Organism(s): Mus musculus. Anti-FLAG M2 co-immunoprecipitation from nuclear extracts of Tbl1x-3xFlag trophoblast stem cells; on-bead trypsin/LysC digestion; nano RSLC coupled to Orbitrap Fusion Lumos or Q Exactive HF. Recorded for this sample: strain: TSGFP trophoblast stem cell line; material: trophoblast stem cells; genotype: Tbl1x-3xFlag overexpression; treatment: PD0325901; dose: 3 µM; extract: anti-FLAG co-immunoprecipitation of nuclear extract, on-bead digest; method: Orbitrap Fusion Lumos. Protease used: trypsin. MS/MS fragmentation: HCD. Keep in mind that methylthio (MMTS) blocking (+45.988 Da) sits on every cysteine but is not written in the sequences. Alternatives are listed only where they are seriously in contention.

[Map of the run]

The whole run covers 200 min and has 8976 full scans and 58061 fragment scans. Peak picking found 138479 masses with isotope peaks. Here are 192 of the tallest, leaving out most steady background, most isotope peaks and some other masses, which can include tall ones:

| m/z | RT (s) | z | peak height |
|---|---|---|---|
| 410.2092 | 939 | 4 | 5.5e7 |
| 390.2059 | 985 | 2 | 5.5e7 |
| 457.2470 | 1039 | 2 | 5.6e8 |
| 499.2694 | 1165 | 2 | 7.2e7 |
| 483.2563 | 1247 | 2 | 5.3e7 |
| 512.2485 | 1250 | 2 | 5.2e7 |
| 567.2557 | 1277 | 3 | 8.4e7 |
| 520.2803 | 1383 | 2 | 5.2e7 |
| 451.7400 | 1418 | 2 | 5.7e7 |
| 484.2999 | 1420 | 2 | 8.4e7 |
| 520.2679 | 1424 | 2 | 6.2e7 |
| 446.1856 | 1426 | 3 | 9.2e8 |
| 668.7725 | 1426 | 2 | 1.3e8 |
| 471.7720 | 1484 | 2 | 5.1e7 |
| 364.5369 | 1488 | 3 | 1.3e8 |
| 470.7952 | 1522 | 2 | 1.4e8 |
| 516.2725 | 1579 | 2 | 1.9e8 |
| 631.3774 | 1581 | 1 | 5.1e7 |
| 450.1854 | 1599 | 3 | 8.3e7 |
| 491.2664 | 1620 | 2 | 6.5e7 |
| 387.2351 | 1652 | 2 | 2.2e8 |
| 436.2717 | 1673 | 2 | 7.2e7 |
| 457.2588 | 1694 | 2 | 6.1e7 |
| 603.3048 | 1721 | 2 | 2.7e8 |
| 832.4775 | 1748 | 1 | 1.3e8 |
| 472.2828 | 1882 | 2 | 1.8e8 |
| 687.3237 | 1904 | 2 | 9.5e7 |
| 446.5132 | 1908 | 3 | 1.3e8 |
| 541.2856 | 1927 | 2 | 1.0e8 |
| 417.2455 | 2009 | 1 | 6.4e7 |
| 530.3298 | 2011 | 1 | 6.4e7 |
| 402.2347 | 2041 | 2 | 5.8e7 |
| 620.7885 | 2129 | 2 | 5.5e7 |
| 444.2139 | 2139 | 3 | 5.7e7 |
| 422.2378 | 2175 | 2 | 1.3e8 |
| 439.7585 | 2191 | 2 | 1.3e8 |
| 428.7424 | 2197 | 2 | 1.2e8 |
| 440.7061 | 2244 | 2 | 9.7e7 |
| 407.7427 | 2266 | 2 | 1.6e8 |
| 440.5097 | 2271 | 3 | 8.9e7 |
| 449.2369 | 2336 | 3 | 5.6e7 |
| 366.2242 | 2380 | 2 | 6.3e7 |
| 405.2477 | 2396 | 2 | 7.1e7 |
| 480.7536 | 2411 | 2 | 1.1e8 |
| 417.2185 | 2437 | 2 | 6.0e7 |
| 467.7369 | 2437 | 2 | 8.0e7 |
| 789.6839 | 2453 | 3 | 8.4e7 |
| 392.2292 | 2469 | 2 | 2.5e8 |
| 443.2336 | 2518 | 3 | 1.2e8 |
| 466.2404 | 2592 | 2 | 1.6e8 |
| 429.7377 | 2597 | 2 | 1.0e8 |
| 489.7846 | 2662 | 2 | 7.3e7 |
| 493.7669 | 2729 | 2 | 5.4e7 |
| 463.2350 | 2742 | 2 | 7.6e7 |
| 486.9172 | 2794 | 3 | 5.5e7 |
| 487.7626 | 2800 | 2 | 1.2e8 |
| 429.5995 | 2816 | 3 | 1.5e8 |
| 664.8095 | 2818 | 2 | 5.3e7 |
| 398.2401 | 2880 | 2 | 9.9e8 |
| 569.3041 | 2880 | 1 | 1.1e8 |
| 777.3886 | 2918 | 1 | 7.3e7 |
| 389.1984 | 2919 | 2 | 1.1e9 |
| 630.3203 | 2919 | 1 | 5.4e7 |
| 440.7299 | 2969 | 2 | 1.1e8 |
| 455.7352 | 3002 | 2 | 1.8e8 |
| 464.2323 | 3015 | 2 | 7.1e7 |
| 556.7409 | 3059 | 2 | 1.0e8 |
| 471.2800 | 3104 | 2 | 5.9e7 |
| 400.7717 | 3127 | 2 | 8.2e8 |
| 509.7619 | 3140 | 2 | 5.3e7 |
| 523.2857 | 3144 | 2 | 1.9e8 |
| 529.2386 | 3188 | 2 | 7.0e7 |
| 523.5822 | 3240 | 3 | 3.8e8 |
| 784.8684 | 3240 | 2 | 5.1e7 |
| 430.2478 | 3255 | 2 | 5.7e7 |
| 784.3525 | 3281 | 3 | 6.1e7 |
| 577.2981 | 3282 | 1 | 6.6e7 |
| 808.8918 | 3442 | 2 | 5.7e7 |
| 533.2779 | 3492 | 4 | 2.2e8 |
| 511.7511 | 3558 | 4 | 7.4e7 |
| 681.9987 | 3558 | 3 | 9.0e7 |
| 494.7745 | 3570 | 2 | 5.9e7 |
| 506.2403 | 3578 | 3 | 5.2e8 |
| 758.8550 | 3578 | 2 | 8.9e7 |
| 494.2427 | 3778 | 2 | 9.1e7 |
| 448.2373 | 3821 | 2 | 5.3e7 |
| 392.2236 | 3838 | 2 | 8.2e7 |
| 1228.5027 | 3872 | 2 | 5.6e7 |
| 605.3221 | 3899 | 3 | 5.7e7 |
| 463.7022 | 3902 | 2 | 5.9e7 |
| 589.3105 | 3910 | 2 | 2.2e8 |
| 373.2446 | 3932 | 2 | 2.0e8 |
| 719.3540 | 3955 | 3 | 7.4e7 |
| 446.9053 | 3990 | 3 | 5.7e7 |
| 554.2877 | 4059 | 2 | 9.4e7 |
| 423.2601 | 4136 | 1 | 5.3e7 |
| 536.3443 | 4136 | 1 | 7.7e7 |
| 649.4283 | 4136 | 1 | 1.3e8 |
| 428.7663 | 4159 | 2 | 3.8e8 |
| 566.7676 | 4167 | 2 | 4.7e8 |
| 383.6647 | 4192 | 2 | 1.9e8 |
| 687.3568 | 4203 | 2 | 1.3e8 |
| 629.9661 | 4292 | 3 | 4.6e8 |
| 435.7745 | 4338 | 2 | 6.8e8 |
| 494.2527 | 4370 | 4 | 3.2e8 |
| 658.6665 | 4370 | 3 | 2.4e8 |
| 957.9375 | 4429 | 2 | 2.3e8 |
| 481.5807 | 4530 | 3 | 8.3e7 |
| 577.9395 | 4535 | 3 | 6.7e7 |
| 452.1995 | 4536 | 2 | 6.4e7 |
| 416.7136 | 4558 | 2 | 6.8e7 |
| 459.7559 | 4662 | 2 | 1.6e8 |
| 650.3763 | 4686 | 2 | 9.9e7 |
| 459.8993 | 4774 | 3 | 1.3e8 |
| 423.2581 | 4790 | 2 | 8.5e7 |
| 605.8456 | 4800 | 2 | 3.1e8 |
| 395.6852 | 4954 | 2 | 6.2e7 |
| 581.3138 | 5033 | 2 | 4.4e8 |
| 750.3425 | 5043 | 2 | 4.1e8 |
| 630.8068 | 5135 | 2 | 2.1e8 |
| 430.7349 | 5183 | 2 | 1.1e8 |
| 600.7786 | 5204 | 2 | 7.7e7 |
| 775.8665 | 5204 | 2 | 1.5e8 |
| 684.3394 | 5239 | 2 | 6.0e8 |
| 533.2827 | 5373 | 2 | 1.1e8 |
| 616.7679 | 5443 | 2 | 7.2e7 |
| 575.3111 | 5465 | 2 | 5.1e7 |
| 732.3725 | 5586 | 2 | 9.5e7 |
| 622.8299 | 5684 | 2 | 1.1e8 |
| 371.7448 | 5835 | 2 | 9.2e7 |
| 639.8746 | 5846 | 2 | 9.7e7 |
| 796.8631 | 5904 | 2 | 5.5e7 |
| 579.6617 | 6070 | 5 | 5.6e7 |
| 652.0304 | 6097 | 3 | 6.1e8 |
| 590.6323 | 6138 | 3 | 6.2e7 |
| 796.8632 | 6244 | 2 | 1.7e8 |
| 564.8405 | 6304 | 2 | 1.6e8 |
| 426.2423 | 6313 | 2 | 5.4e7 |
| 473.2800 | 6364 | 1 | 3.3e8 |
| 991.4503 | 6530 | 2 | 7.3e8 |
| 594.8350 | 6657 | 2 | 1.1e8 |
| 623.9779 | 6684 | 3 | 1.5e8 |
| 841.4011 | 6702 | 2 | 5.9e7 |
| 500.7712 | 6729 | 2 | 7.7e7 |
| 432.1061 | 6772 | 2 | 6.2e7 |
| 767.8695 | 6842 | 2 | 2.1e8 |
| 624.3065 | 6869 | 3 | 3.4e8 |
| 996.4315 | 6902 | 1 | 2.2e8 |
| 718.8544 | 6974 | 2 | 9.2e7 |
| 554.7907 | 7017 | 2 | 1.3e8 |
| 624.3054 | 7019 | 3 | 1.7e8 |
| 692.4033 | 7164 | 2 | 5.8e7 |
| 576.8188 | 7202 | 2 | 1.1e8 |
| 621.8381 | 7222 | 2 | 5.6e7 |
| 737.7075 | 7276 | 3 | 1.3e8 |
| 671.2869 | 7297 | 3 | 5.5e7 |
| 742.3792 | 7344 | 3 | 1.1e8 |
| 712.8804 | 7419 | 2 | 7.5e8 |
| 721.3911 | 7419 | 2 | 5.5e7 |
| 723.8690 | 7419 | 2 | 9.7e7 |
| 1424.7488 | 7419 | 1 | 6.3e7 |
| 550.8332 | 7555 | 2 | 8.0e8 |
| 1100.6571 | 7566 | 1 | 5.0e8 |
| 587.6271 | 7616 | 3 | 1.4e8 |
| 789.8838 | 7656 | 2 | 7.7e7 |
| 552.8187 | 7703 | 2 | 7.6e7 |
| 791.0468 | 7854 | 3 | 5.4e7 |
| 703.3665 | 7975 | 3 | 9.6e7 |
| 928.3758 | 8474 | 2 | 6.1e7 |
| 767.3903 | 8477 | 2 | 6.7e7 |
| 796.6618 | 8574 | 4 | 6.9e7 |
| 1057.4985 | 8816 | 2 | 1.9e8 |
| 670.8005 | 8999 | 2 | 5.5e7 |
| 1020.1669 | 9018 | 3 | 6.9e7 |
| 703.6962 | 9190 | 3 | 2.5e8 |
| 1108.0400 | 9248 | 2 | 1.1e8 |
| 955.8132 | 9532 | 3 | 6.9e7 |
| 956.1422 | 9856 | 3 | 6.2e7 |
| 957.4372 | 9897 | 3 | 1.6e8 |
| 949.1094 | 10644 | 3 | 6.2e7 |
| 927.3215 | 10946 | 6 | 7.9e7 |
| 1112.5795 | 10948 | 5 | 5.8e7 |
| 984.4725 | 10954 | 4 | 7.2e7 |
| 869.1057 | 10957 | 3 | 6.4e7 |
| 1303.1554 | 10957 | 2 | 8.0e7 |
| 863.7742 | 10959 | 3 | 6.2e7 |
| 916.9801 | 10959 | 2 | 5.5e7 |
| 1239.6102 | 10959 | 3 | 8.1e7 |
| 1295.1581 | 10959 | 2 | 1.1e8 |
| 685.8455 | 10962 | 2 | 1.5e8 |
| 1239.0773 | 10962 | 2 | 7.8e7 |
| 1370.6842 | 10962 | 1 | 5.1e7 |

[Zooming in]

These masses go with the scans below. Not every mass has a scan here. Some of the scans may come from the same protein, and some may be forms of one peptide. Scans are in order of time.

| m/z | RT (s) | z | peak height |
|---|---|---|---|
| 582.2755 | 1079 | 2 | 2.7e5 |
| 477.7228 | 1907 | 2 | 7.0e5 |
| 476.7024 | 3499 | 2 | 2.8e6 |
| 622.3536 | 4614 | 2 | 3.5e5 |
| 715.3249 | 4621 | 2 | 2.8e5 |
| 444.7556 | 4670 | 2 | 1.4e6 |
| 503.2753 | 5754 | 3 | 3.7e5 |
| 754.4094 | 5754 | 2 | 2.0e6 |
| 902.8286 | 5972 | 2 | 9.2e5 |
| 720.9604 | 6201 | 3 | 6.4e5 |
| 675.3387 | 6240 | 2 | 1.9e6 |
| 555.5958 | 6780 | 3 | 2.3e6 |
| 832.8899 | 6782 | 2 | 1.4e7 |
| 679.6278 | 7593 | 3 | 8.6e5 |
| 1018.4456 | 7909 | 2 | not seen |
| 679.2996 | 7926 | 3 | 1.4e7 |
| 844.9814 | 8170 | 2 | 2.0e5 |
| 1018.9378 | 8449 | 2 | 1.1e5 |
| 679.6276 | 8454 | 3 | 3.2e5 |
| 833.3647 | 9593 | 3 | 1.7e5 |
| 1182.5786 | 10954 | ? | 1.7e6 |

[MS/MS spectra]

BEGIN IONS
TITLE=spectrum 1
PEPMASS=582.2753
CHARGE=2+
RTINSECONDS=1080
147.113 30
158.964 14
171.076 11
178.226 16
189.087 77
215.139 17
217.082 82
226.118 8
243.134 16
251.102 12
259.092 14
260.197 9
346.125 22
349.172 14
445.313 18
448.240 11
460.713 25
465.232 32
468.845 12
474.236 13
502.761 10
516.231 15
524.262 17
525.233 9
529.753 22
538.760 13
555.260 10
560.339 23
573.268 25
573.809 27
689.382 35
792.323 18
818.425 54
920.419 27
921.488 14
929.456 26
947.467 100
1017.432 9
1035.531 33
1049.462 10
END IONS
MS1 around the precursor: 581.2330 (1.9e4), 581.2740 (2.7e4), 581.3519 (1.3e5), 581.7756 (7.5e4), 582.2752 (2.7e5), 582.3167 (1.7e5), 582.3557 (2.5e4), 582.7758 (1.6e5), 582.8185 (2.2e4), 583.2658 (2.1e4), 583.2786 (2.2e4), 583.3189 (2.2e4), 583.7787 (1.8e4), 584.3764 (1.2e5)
Peaks accounted for:
y1: 147.113
y2: 260.197
y4: 445.313
y5: 560.339
y6: 689.382
y7: 818.425
y8: 947.467
y8^2: 474.236
y9^2: 538.760
b2: 217.082
b3: 346.125
b9: 1017.432
y8-H2O: 929.456
y8-H2O^2: 465.232
y9-H2O^2: 529.753
a2: 189.087
parent-H2O^2: 573.268
internal EE: 259.092
Top candidate: SEEEEDGKLK, confident, 99%
Apparently also in the isolation window: KNSSTVVVSDK (2+, m/z 582.32): y3 349.172, y4 448.240, y9 921.488, y10 1035.531

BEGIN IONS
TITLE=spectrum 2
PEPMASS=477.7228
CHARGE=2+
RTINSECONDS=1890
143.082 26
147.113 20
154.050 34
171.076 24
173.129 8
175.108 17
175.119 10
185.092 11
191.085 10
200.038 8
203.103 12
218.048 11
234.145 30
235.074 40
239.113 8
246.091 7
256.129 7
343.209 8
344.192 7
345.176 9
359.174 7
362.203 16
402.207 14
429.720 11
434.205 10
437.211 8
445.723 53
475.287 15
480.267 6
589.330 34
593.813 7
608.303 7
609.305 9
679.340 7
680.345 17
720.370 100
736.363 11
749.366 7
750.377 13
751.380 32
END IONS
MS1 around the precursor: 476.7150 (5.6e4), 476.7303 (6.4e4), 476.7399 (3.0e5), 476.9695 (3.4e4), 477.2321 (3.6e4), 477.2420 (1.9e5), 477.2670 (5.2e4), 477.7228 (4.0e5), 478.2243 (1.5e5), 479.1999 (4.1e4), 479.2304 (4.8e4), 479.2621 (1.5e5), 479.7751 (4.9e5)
Peaks accounted for:
y1: 147.113
y2: 234.145
y3: 362.203
y4: 475.287
y5: 589.330
y6: 720.370
y7^2: 434.205
b2: 235.074
y3-H2O: 344.192
y3-NH3: 345.176
y7-CH4SO^2: 402.207
b2-CH4SO: 171.076
parent-CH4SO^2: 445.723
internal MN: 246.091
internal MNL: 359.174
Top candidate: SM(ox)MNLQSK, confident, 99%

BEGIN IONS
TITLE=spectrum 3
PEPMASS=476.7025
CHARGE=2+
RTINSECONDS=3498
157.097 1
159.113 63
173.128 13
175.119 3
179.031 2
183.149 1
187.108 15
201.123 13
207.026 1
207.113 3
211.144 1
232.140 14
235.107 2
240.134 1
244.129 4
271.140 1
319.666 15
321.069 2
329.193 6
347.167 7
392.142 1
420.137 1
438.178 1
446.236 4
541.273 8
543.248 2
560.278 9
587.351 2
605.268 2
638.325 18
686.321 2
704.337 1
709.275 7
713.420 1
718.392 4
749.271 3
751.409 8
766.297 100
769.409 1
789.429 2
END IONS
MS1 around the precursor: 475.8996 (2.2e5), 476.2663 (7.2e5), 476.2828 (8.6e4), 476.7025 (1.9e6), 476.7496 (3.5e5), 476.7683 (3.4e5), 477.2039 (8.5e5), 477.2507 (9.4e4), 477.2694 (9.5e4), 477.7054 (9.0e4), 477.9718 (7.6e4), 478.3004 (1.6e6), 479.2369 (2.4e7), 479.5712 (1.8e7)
Peaks accounted for:
y1: 175.119
y2: 232.140
y3: 347.167
y4: 446.236
y5: 560.278
y6: 709.275
y7: 766.297
b2: 187.108
b3: 244.129
y5-NH3: 543.248
y7-NH3: 749.271
a2: 159.113
internal VG: 157.097
internal GC-CO: 179.031
internal GC: 207.026
internal GCN: 321.069
internal VGCN: 420.137
Top candidate: SVGCNVDGR, confident, 99%

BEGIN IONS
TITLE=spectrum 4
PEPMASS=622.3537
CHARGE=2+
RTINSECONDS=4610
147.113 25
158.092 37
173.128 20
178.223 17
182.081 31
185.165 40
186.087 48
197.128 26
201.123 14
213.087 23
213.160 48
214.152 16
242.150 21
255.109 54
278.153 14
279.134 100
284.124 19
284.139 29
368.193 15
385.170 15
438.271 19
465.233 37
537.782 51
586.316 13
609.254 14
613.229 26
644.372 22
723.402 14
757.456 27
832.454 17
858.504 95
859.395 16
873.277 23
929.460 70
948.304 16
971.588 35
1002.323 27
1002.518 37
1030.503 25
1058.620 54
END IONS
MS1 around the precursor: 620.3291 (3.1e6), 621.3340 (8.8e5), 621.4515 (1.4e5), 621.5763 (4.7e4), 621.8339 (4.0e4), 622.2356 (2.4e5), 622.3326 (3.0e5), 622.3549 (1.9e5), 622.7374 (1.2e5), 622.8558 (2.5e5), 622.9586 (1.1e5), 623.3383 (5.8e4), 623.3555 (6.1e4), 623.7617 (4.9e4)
Peaks accounted for:
y1: 147.113
y5: 644.372
y6: 757.456
y7: 858.504
y8: 971.588
y9: 1058.620
b2: 186.087
b3-H2O: 255.109
b4-H2O: 368.193
a2: 158.092
Top candidate: NASITLQQQLK, confident, 99%

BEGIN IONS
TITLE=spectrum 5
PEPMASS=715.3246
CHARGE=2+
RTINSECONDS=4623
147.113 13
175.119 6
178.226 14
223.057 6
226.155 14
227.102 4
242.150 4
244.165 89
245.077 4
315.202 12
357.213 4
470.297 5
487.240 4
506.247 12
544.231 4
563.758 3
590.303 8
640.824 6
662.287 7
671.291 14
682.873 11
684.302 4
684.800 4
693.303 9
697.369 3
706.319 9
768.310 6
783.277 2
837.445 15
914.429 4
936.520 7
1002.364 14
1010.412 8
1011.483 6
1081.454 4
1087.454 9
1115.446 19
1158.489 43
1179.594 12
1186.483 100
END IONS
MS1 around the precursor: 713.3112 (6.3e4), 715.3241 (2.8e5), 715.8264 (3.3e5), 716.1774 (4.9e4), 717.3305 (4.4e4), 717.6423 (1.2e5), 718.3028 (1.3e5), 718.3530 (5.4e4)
Peaks accounted for: -
Top candidate: unassigned

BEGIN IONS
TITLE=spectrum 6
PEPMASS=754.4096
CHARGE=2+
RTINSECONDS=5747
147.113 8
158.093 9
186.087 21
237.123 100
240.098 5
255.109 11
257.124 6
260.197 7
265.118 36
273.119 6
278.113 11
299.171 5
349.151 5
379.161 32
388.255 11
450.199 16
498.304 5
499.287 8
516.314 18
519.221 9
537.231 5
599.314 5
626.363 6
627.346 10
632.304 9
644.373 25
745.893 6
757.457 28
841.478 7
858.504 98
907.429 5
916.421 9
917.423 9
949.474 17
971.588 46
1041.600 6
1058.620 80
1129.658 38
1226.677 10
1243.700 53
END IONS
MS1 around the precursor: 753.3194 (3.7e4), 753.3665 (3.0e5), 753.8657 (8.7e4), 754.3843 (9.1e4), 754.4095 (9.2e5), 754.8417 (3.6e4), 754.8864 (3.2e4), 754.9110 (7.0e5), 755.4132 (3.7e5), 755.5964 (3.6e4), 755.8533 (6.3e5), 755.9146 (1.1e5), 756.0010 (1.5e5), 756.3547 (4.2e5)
Against scan 4, the neutral mass is about 264.11 Da heavier. The peaks in common include that scan's y1, y5, y6, y7, y8 and y9. Shifted by that mass: that scan's b2 to 450.199 (b4 here).
Peaks accounted for:
y1: 147.113
y2: 260.197
y3: 388.255
y4: 516.314
y5: 644.373
y6: 757.457
y7: 858.504
y8: 971.588
y9: 1058.620
y10: 1129.658
y11: 1243.700
b2: 265.118
b3: 379.161
b4: 450.199
b5: 537.231
y4-H2O: 498.304
y4-NH3: 499.287
y5-NH3: 627.346
y7-NH3: 841.478
y9-NH3: 1041.600
y11-NH3: 1226.677
b5-H2O: 519.221
b6-H2O: 632.304
a2: 237.123
parent-NH3^2: 745.893
internal NA-CO: 158.093
internal NA: 186.087
internal NAS-H2O: 255.109
internal QQ: 257.124
internal NAS: 273.119
internal YN: 278.113
internal YNA: 349.151
Top candidate: TYNASITLQQQLK, confident, 99%

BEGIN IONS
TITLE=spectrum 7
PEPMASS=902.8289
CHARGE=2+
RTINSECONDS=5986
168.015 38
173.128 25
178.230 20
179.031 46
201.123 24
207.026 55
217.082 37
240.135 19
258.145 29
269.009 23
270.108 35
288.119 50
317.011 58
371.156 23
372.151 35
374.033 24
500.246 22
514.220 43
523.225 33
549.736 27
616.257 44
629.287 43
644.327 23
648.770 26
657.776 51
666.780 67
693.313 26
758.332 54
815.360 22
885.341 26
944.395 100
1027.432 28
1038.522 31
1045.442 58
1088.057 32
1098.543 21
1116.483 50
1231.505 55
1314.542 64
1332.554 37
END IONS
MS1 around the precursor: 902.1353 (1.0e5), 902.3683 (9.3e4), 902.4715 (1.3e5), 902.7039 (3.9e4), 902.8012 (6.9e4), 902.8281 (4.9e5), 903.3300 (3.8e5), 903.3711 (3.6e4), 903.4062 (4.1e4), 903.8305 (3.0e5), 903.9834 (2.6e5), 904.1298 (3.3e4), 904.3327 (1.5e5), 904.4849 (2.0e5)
Peaks accounted for:
y1: 168.015
y2: 317.011
y3: 374.033
b4: 372.151
b5: 500.246
b6: 629.287
b7: 758.332
b8: 815.360
b9: 944.395
b10: 1045.442
b10^2: 523.225
b11: 1116.483
b12: 1231.505
b12^2: 616.257
b13: 1332.554
b13^2: 666.780
b10-H2O: 1027.432
b10-H2O^2: 514.220
b11-H2O^2: 549.736
b13-H2O: 1314.542
b13-H2O^2: 657.776
internal TV-CO: 173.128
internal GC-CO: 179.031
internal TV: 201.123
internal GC: 207.026
internal DT: 217.082
internal EK-H2O: 240.135
internal EK: 258.145
internal GET-H2O: 270.108
internal GET: 288.119
Top candidate: AGNEKEEGETADTVGCC, confident, 99%

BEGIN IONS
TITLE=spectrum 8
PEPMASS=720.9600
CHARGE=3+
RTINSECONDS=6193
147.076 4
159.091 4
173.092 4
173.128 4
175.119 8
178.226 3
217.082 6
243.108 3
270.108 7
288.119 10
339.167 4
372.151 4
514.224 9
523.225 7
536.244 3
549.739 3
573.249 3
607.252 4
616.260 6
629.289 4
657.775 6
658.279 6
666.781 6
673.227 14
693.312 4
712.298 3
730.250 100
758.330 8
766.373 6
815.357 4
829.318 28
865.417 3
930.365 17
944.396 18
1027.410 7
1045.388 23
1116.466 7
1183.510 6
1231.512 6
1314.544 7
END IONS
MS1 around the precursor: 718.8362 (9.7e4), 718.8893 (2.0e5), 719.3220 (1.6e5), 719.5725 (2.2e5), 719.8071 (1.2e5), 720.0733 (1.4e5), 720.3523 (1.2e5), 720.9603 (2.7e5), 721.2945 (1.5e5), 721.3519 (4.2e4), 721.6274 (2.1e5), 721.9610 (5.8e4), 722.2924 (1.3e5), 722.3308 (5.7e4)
Compared with scan 7, this peptide measures about 356.21 Da heavier. The peaks in common include that scan's b6, b7, b8, b9, b10^2, b12, b12^2 and b13^2. Shifted by that mass: that scan's y2 to 673.227 (y5 here), y3 to 730.250 (y6 here).
Peaks accounted for:
y1: 175.119
y5: 673.227
y6: 730.250
y7: 829.318
y8: 930.365
y9: 1045.388
b3: 243.108
b4: 372.151
b6: 629.289
b7: 758.330
b8: 815.357
b9: 944.396
b10^2: 523.225
b12: 1231.512
b12^2: 616.260
b13^2: 666.781
b10-H2O^2: 514.224
b11-H2O^2: 549.739
b12-H2O^2: 607.252
b13-H2O: 1314.544
b13-H2O^2: 657.775
internal TA: 173.092
internal DT: 217.082
internal GET-H2O: 270.108
internal GET: 288.119
b13-H2O^2+i: 658.279
Top candidate: AGNEKEEGETADTVGCCSLR, confident, 99%

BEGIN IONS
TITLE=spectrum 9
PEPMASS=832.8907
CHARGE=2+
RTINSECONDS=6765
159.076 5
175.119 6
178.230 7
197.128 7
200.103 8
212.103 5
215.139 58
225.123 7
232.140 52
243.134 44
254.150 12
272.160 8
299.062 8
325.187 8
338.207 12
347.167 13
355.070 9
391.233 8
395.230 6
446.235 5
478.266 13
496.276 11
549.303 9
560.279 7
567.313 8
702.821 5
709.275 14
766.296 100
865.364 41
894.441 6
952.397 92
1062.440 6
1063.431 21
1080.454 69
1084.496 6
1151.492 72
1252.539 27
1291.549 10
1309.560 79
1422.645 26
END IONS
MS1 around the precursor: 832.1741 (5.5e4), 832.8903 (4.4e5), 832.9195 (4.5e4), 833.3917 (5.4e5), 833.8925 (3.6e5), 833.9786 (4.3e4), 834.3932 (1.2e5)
Relative to scan 3, the neutral mass is about 712.38 Da heavier. The peaks in common include that scan's y1, y2, y3, y4, y5, y6 and y7.
Peaks accounted for:
y1: 175.119
y2: 232.140
y3: 347.167
y4: 446.235
y5: 560.279
y6: 709.275
y7: 766.296
y8: 865.364
y9: 952.397
y10: 1080.454
y11: 1151.492
y12: 1252.539
y13: 1309.560
y14: 1422.645
b2: 243.134
y10-H2O: 1062.440
y10-NH3: 1063.431
y13-H2O: 1291.549
y14-H2O^2: 702.821
b2-H2O: 225.123
b3-H2O: 338.207
b4-H2O: 395.230
b5-H2O: 496.276
b6-H2O: 567.313
a2: 215.139
internal GT: 159.076
internal AQ: 200.103
internal LGT-H2O: 254.150
internal LGT: 272.160
Top candidate: EILGTAQSVGCNVDGR, confident, 99%

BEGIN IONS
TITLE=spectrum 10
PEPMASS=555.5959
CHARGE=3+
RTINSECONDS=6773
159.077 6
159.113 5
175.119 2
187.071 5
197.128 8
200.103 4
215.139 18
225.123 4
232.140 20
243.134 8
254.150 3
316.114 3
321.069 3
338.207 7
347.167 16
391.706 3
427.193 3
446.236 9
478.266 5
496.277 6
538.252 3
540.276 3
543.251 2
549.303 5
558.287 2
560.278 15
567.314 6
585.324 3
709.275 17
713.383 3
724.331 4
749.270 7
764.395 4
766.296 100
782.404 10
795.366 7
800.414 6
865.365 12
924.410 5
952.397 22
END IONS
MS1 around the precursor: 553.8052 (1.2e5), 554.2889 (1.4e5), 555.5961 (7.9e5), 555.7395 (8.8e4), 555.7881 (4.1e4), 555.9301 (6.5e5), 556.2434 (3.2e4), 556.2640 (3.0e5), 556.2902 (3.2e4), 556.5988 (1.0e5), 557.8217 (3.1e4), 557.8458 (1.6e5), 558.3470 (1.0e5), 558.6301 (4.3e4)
The same neutral mass as scan 9, at another charge and at about the same time. The peaks in common include that scan's y2, y3, y4, y5, y6, y7, y8 and y9.
Peaks accounted for:
y1: 175.119
y2: 232.140
y3: 347.167
y4: 446.236
y5: 560.278
y6: 709.275
y7: 766.296
y8: 865.365
y9: 952.397
b2: 243.134
b6: 585.324
b7: 713.383
b8: 800.414
y5-NH3: 543.251
y7-NH3: 749.270
b2-H2O: 225.123
b3-H2O: 338.207
b5-H2O: 496.277
b6-H2O: 567.314
b8-H2O: 782.404
a2: 215.139
internal GT: 159.077
internal AQ: 200.103
internal GCN: 321.069
Top candidate: EILGTAQSVGCNVDGR, confident, 99%

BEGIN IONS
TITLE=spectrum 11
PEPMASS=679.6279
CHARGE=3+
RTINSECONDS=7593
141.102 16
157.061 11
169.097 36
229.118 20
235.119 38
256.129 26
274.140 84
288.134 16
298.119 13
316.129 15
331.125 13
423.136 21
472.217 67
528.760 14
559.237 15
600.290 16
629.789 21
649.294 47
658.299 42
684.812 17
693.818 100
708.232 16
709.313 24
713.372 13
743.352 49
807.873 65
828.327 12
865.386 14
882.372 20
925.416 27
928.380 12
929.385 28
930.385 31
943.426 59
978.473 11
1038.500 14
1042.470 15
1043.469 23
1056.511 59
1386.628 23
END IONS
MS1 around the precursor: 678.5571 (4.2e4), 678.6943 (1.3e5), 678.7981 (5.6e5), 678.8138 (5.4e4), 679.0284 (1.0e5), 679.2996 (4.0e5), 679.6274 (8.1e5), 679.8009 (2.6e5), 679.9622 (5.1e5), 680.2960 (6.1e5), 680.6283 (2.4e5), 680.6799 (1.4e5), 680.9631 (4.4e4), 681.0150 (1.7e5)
Peaks accounted for:
y3: 274.140
y4: 423.136
b2: 235.119
b5: 600.290
b6: 713.372
b8: 943.426
b8^2: 472.217
b9: 1056.511
b9^2: 528.760
b11^2: 629.789
b12^2: 658.299
b13: 1386.628
b13^2: 693.818
b14^2: 743.352
b15^2: 807.873
b16^2: 882.372
y3-H2O: 256.129
b8-H2O: 925.416
b9-H2O: 1038.500
b12-H2O^2: 649.294
b13-H2O^2: 684.812
internal PA-CO: 141.102
internal PA: 169.097
internal DI: 229.118
internal N(deam)SGA: 331.125
Top candidate: HPHDIIDDIN(deam)SGAVECPAS, fairly confident, 95%

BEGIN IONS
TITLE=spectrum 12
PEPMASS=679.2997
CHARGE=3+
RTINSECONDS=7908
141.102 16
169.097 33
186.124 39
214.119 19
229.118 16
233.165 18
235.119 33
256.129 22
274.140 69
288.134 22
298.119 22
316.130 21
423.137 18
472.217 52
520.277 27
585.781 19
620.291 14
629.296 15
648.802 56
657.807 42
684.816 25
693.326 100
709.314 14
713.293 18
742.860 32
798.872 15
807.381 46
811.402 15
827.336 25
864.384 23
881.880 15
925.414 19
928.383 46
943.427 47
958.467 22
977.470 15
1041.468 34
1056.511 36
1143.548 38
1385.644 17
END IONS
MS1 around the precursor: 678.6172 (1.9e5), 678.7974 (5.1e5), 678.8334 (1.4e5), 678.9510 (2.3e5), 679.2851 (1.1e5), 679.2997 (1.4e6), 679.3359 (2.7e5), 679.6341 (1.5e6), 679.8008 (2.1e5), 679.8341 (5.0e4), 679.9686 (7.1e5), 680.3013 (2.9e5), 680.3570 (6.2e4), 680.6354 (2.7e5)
Compared with scan 11, this peptide measures about 0.98 Da lighter. The peaks in common include scan 11's b2, b8, b8^2, b9, y3 and y4. Shifted by that mass, divided by the ion's charge: that scan's b11^2 to 629.296, b12^2 to 657.807, b13 to 1385.644, b13^2 to 693.326, b14^2 to 742.860.
Peaks accounted for:
y3: 274.140
y4: 423.137
b2: 235.119
b8: 943.427
b8^2: 472.217
b9: 1056.511
b10^2: 585.781
b11^2: 629.296
b12^2: 657.807
b13: 1385.644
b13^2: 693.326
b14^2: 742.860
b15^2: 807.381
b16^2: 881.880
y3-H2O: 256.129
b8-H2O: 925.414
b11-H2O^2: 620.291
b12-H2O^2: 648.802
b13-NH3^2: 684.816
b15-NH3^2: 798.872
internal PA-CO: 141.102
internal PA: 169.097
internal DI: 229.118
Top candidate: HPHDIIDDINSGAVECPAS, confident, 99%
Apparently also in the isolation window: EWLTNFM(ox)EDR (2+, m/z 678.80): b2 316.130, y5 713.293, y6 827.336, y7 928.383, y8 1041.468

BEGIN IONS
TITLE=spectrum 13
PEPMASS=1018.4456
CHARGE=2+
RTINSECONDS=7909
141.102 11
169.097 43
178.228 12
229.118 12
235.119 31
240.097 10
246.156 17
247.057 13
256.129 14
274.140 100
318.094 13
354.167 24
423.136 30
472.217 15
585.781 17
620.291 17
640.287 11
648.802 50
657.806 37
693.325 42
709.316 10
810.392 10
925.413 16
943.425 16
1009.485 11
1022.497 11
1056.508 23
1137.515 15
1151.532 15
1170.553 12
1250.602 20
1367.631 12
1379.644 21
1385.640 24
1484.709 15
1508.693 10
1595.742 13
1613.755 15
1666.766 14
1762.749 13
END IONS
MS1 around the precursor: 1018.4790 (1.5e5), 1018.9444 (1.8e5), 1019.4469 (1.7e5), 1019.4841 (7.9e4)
Same neutral mass as scan 12, in a different charge state and at about the same time. Shared peaks include that scan's b8, b9, b10^2, b12^2, b13, b13^2, y3 and y4.
Peaks accounted for:
y3: 274.140
y4: 423.136
b2: 235.119
b8: 943.425
b9: 1056.508
b10: 1170.553
b10^2: 585.781
b12^2: 657.806
b13: 1385.640
b13^2: 693.325
b14: 1484.709
b15: 1613.755
b16: 1762.749
y3-H2O: 256.129
b3-H2O: 354.167
b7-H2O: 810.392
b8-H2O: 925.413
b11-H2O^2: 620.291
b12-H2O^2: 648.802
b13-H2O: 1367.631
b15-H2O: 1595.742
internal PA-CO: 141.102
internal PA: 169.097
internal DI: 229.118
internal CP: 247.057
internal CPA: 318.094
Top candidate: HPHDIIDDINSGAVECPAS, confident, 99%

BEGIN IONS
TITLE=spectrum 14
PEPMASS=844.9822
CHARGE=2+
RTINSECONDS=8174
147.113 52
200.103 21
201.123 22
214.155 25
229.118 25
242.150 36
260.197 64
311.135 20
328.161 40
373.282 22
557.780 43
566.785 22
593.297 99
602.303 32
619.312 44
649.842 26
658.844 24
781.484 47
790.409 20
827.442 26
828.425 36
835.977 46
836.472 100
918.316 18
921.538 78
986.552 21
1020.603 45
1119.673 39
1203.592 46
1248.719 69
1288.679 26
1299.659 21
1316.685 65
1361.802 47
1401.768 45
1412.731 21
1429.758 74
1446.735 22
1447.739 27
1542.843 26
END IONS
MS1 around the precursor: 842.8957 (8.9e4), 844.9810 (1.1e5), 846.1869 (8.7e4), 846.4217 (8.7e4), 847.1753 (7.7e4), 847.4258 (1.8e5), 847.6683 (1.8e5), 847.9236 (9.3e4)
Peaks accounted for: -
Top candidate: no peptide assigned

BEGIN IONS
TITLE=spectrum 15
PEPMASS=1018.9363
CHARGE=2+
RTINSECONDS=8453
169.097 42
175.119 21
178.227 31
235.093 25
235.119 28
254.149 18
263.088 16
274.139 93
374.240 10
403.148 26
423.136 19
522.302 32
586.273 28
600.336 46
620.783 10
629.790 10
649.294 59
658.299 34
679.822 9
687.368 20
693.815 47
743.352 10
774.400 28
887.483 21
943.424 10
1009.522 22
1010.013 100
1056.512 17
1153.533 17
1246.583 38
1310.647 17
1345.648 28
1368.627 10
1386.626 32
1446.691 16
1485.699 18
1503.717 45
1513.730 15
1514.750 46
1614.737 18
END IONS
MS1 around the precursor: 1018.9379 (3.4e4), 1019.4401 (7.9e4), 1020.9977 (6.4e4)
Same neutral mass as scan 11, at another charge, but 14 min later. Recurring here: scan 11's b9, b11^2, b12^2, b13, b13^2, b14^2, y3 and y4.
Peaks accounted for:
y3: 274.139
y4: 423.136
b2: 235.119
b8: 943.424
b9: 1056.512
b10^2: 586.273
b11^2: 629.790
b12^2: 658.299
b13: 1386.626
b13^2: 693.815
b14: 1485.699
b14^2: 743.352
b15: 1614.737
b10-H2O: 1153.533
b11-H2O^2: 620.783
b12-H2O^2: 649.294
b13-H2O: 1368.627
internal PA: 169.097
Top candidate: HPHDIIDDIN(deam)SGAVECPAS, confident, 99%

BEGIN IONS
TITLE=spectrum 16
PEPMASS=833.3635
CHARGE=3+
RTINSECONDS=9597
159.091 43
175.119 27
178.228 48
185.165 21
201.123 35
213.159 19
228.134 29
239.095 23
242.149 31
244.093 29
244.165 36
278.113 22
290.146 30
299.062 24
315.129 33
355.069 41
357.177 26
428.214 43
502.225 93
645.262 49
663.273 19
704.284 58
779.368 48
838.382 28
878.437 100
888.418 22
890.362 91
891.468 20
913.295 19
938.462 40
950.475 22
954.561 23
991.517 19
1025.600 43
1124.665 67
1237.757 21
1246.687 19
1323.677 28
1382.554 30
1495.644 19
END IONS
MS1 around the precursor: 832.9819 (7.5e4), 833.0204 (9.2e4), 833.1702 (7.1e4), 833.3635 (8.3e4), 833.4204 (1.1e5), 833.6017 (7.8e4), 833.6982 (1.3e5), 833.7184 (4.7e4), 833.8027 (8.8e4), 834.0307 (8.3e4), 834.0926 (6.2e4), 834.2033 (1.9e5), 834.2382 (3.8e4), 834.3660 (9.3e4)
Peaks accounted for:
y1: 175.119
y2: 290.146
y4: 502.225
y6: 704.284
y7: 890.362
b2: 242.149
b12: 1382.554
b13: 1495.644
internal QEV: 357.177
imm(W): 159.091
Top candidate: LQEVPHEGPMCDLLWSDPDDR, fairly confident, 90%

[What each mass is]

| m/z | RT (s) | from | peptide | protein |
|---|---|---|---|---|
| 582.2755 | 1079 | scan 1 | SEEEEDGKLK | Top1 |
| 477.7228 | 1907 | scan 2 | SM(ox)MNLQSK | Top1 |
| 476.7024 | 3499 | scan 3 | SVGCNVDGR | Rpl12 |
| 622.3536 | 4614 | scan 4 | NASITLQQQLK | Top1 |
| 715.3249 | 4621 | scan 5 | unlabelled | - |
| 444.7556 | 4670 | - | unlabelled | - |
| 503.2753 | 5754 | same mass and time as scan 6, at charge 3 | TYNASITLQQQLK | Top1 |
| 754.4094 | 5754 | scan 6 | TYNASITLQQQLK | Top1 |
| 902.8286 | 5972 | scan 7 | AGNEKEEGETADTVGCC | Top1 |
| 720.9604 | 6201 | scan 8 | AGNEKEEGETADTVGCCSLR | Top1 |
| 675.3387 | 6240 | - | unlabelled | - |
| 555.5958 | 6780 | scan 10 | EILGTAQSVGCNVDGR | Rpl12 |
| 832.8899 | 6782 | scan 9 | EILGTAQSVGCNVDGR | Rpl12 |
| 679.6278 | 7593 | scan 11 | HPHDIIDDIN(deam)SGAVECPAS | Rpl12 |
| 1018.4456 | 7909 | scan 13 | HPHDIIDDINSGAVECPAS | Rpl12 |
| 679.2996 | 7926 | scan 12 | HPHDIIDDINSGAVECPAS | Rpl12 |
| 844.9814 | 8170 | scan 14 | unlabelled | - |
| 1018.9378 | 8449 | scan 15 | HPHDIIDDIN(deam)SGAVECPAS | Rpl12 |
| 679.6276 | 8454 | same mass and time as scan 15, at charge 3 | HPHDIIDDIN(deam)SGAVECPAS | Rpl12 |
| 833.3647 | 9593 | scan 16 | LQEVPHEGPMCDLLWSDPDDR | Ppp2ca (or a close relative) |
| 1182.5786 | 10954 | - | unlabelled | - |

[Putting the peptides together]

- Scans 1, 2, 4, 6, 7 and 8: 6 peptides of DNA topoisomerase 1 (Top1, Q04750). These scans cover residues 167-176, 491-510, 593-605 and 645-652 of its 767 residues.
- Scans 3, 9, 10, 11, 12, 13 and 15: 3 peptides of Large ribosomal subunit protein uL11 (Rpl12, P35979). These scans cover residues 131-165 of its 165 residues.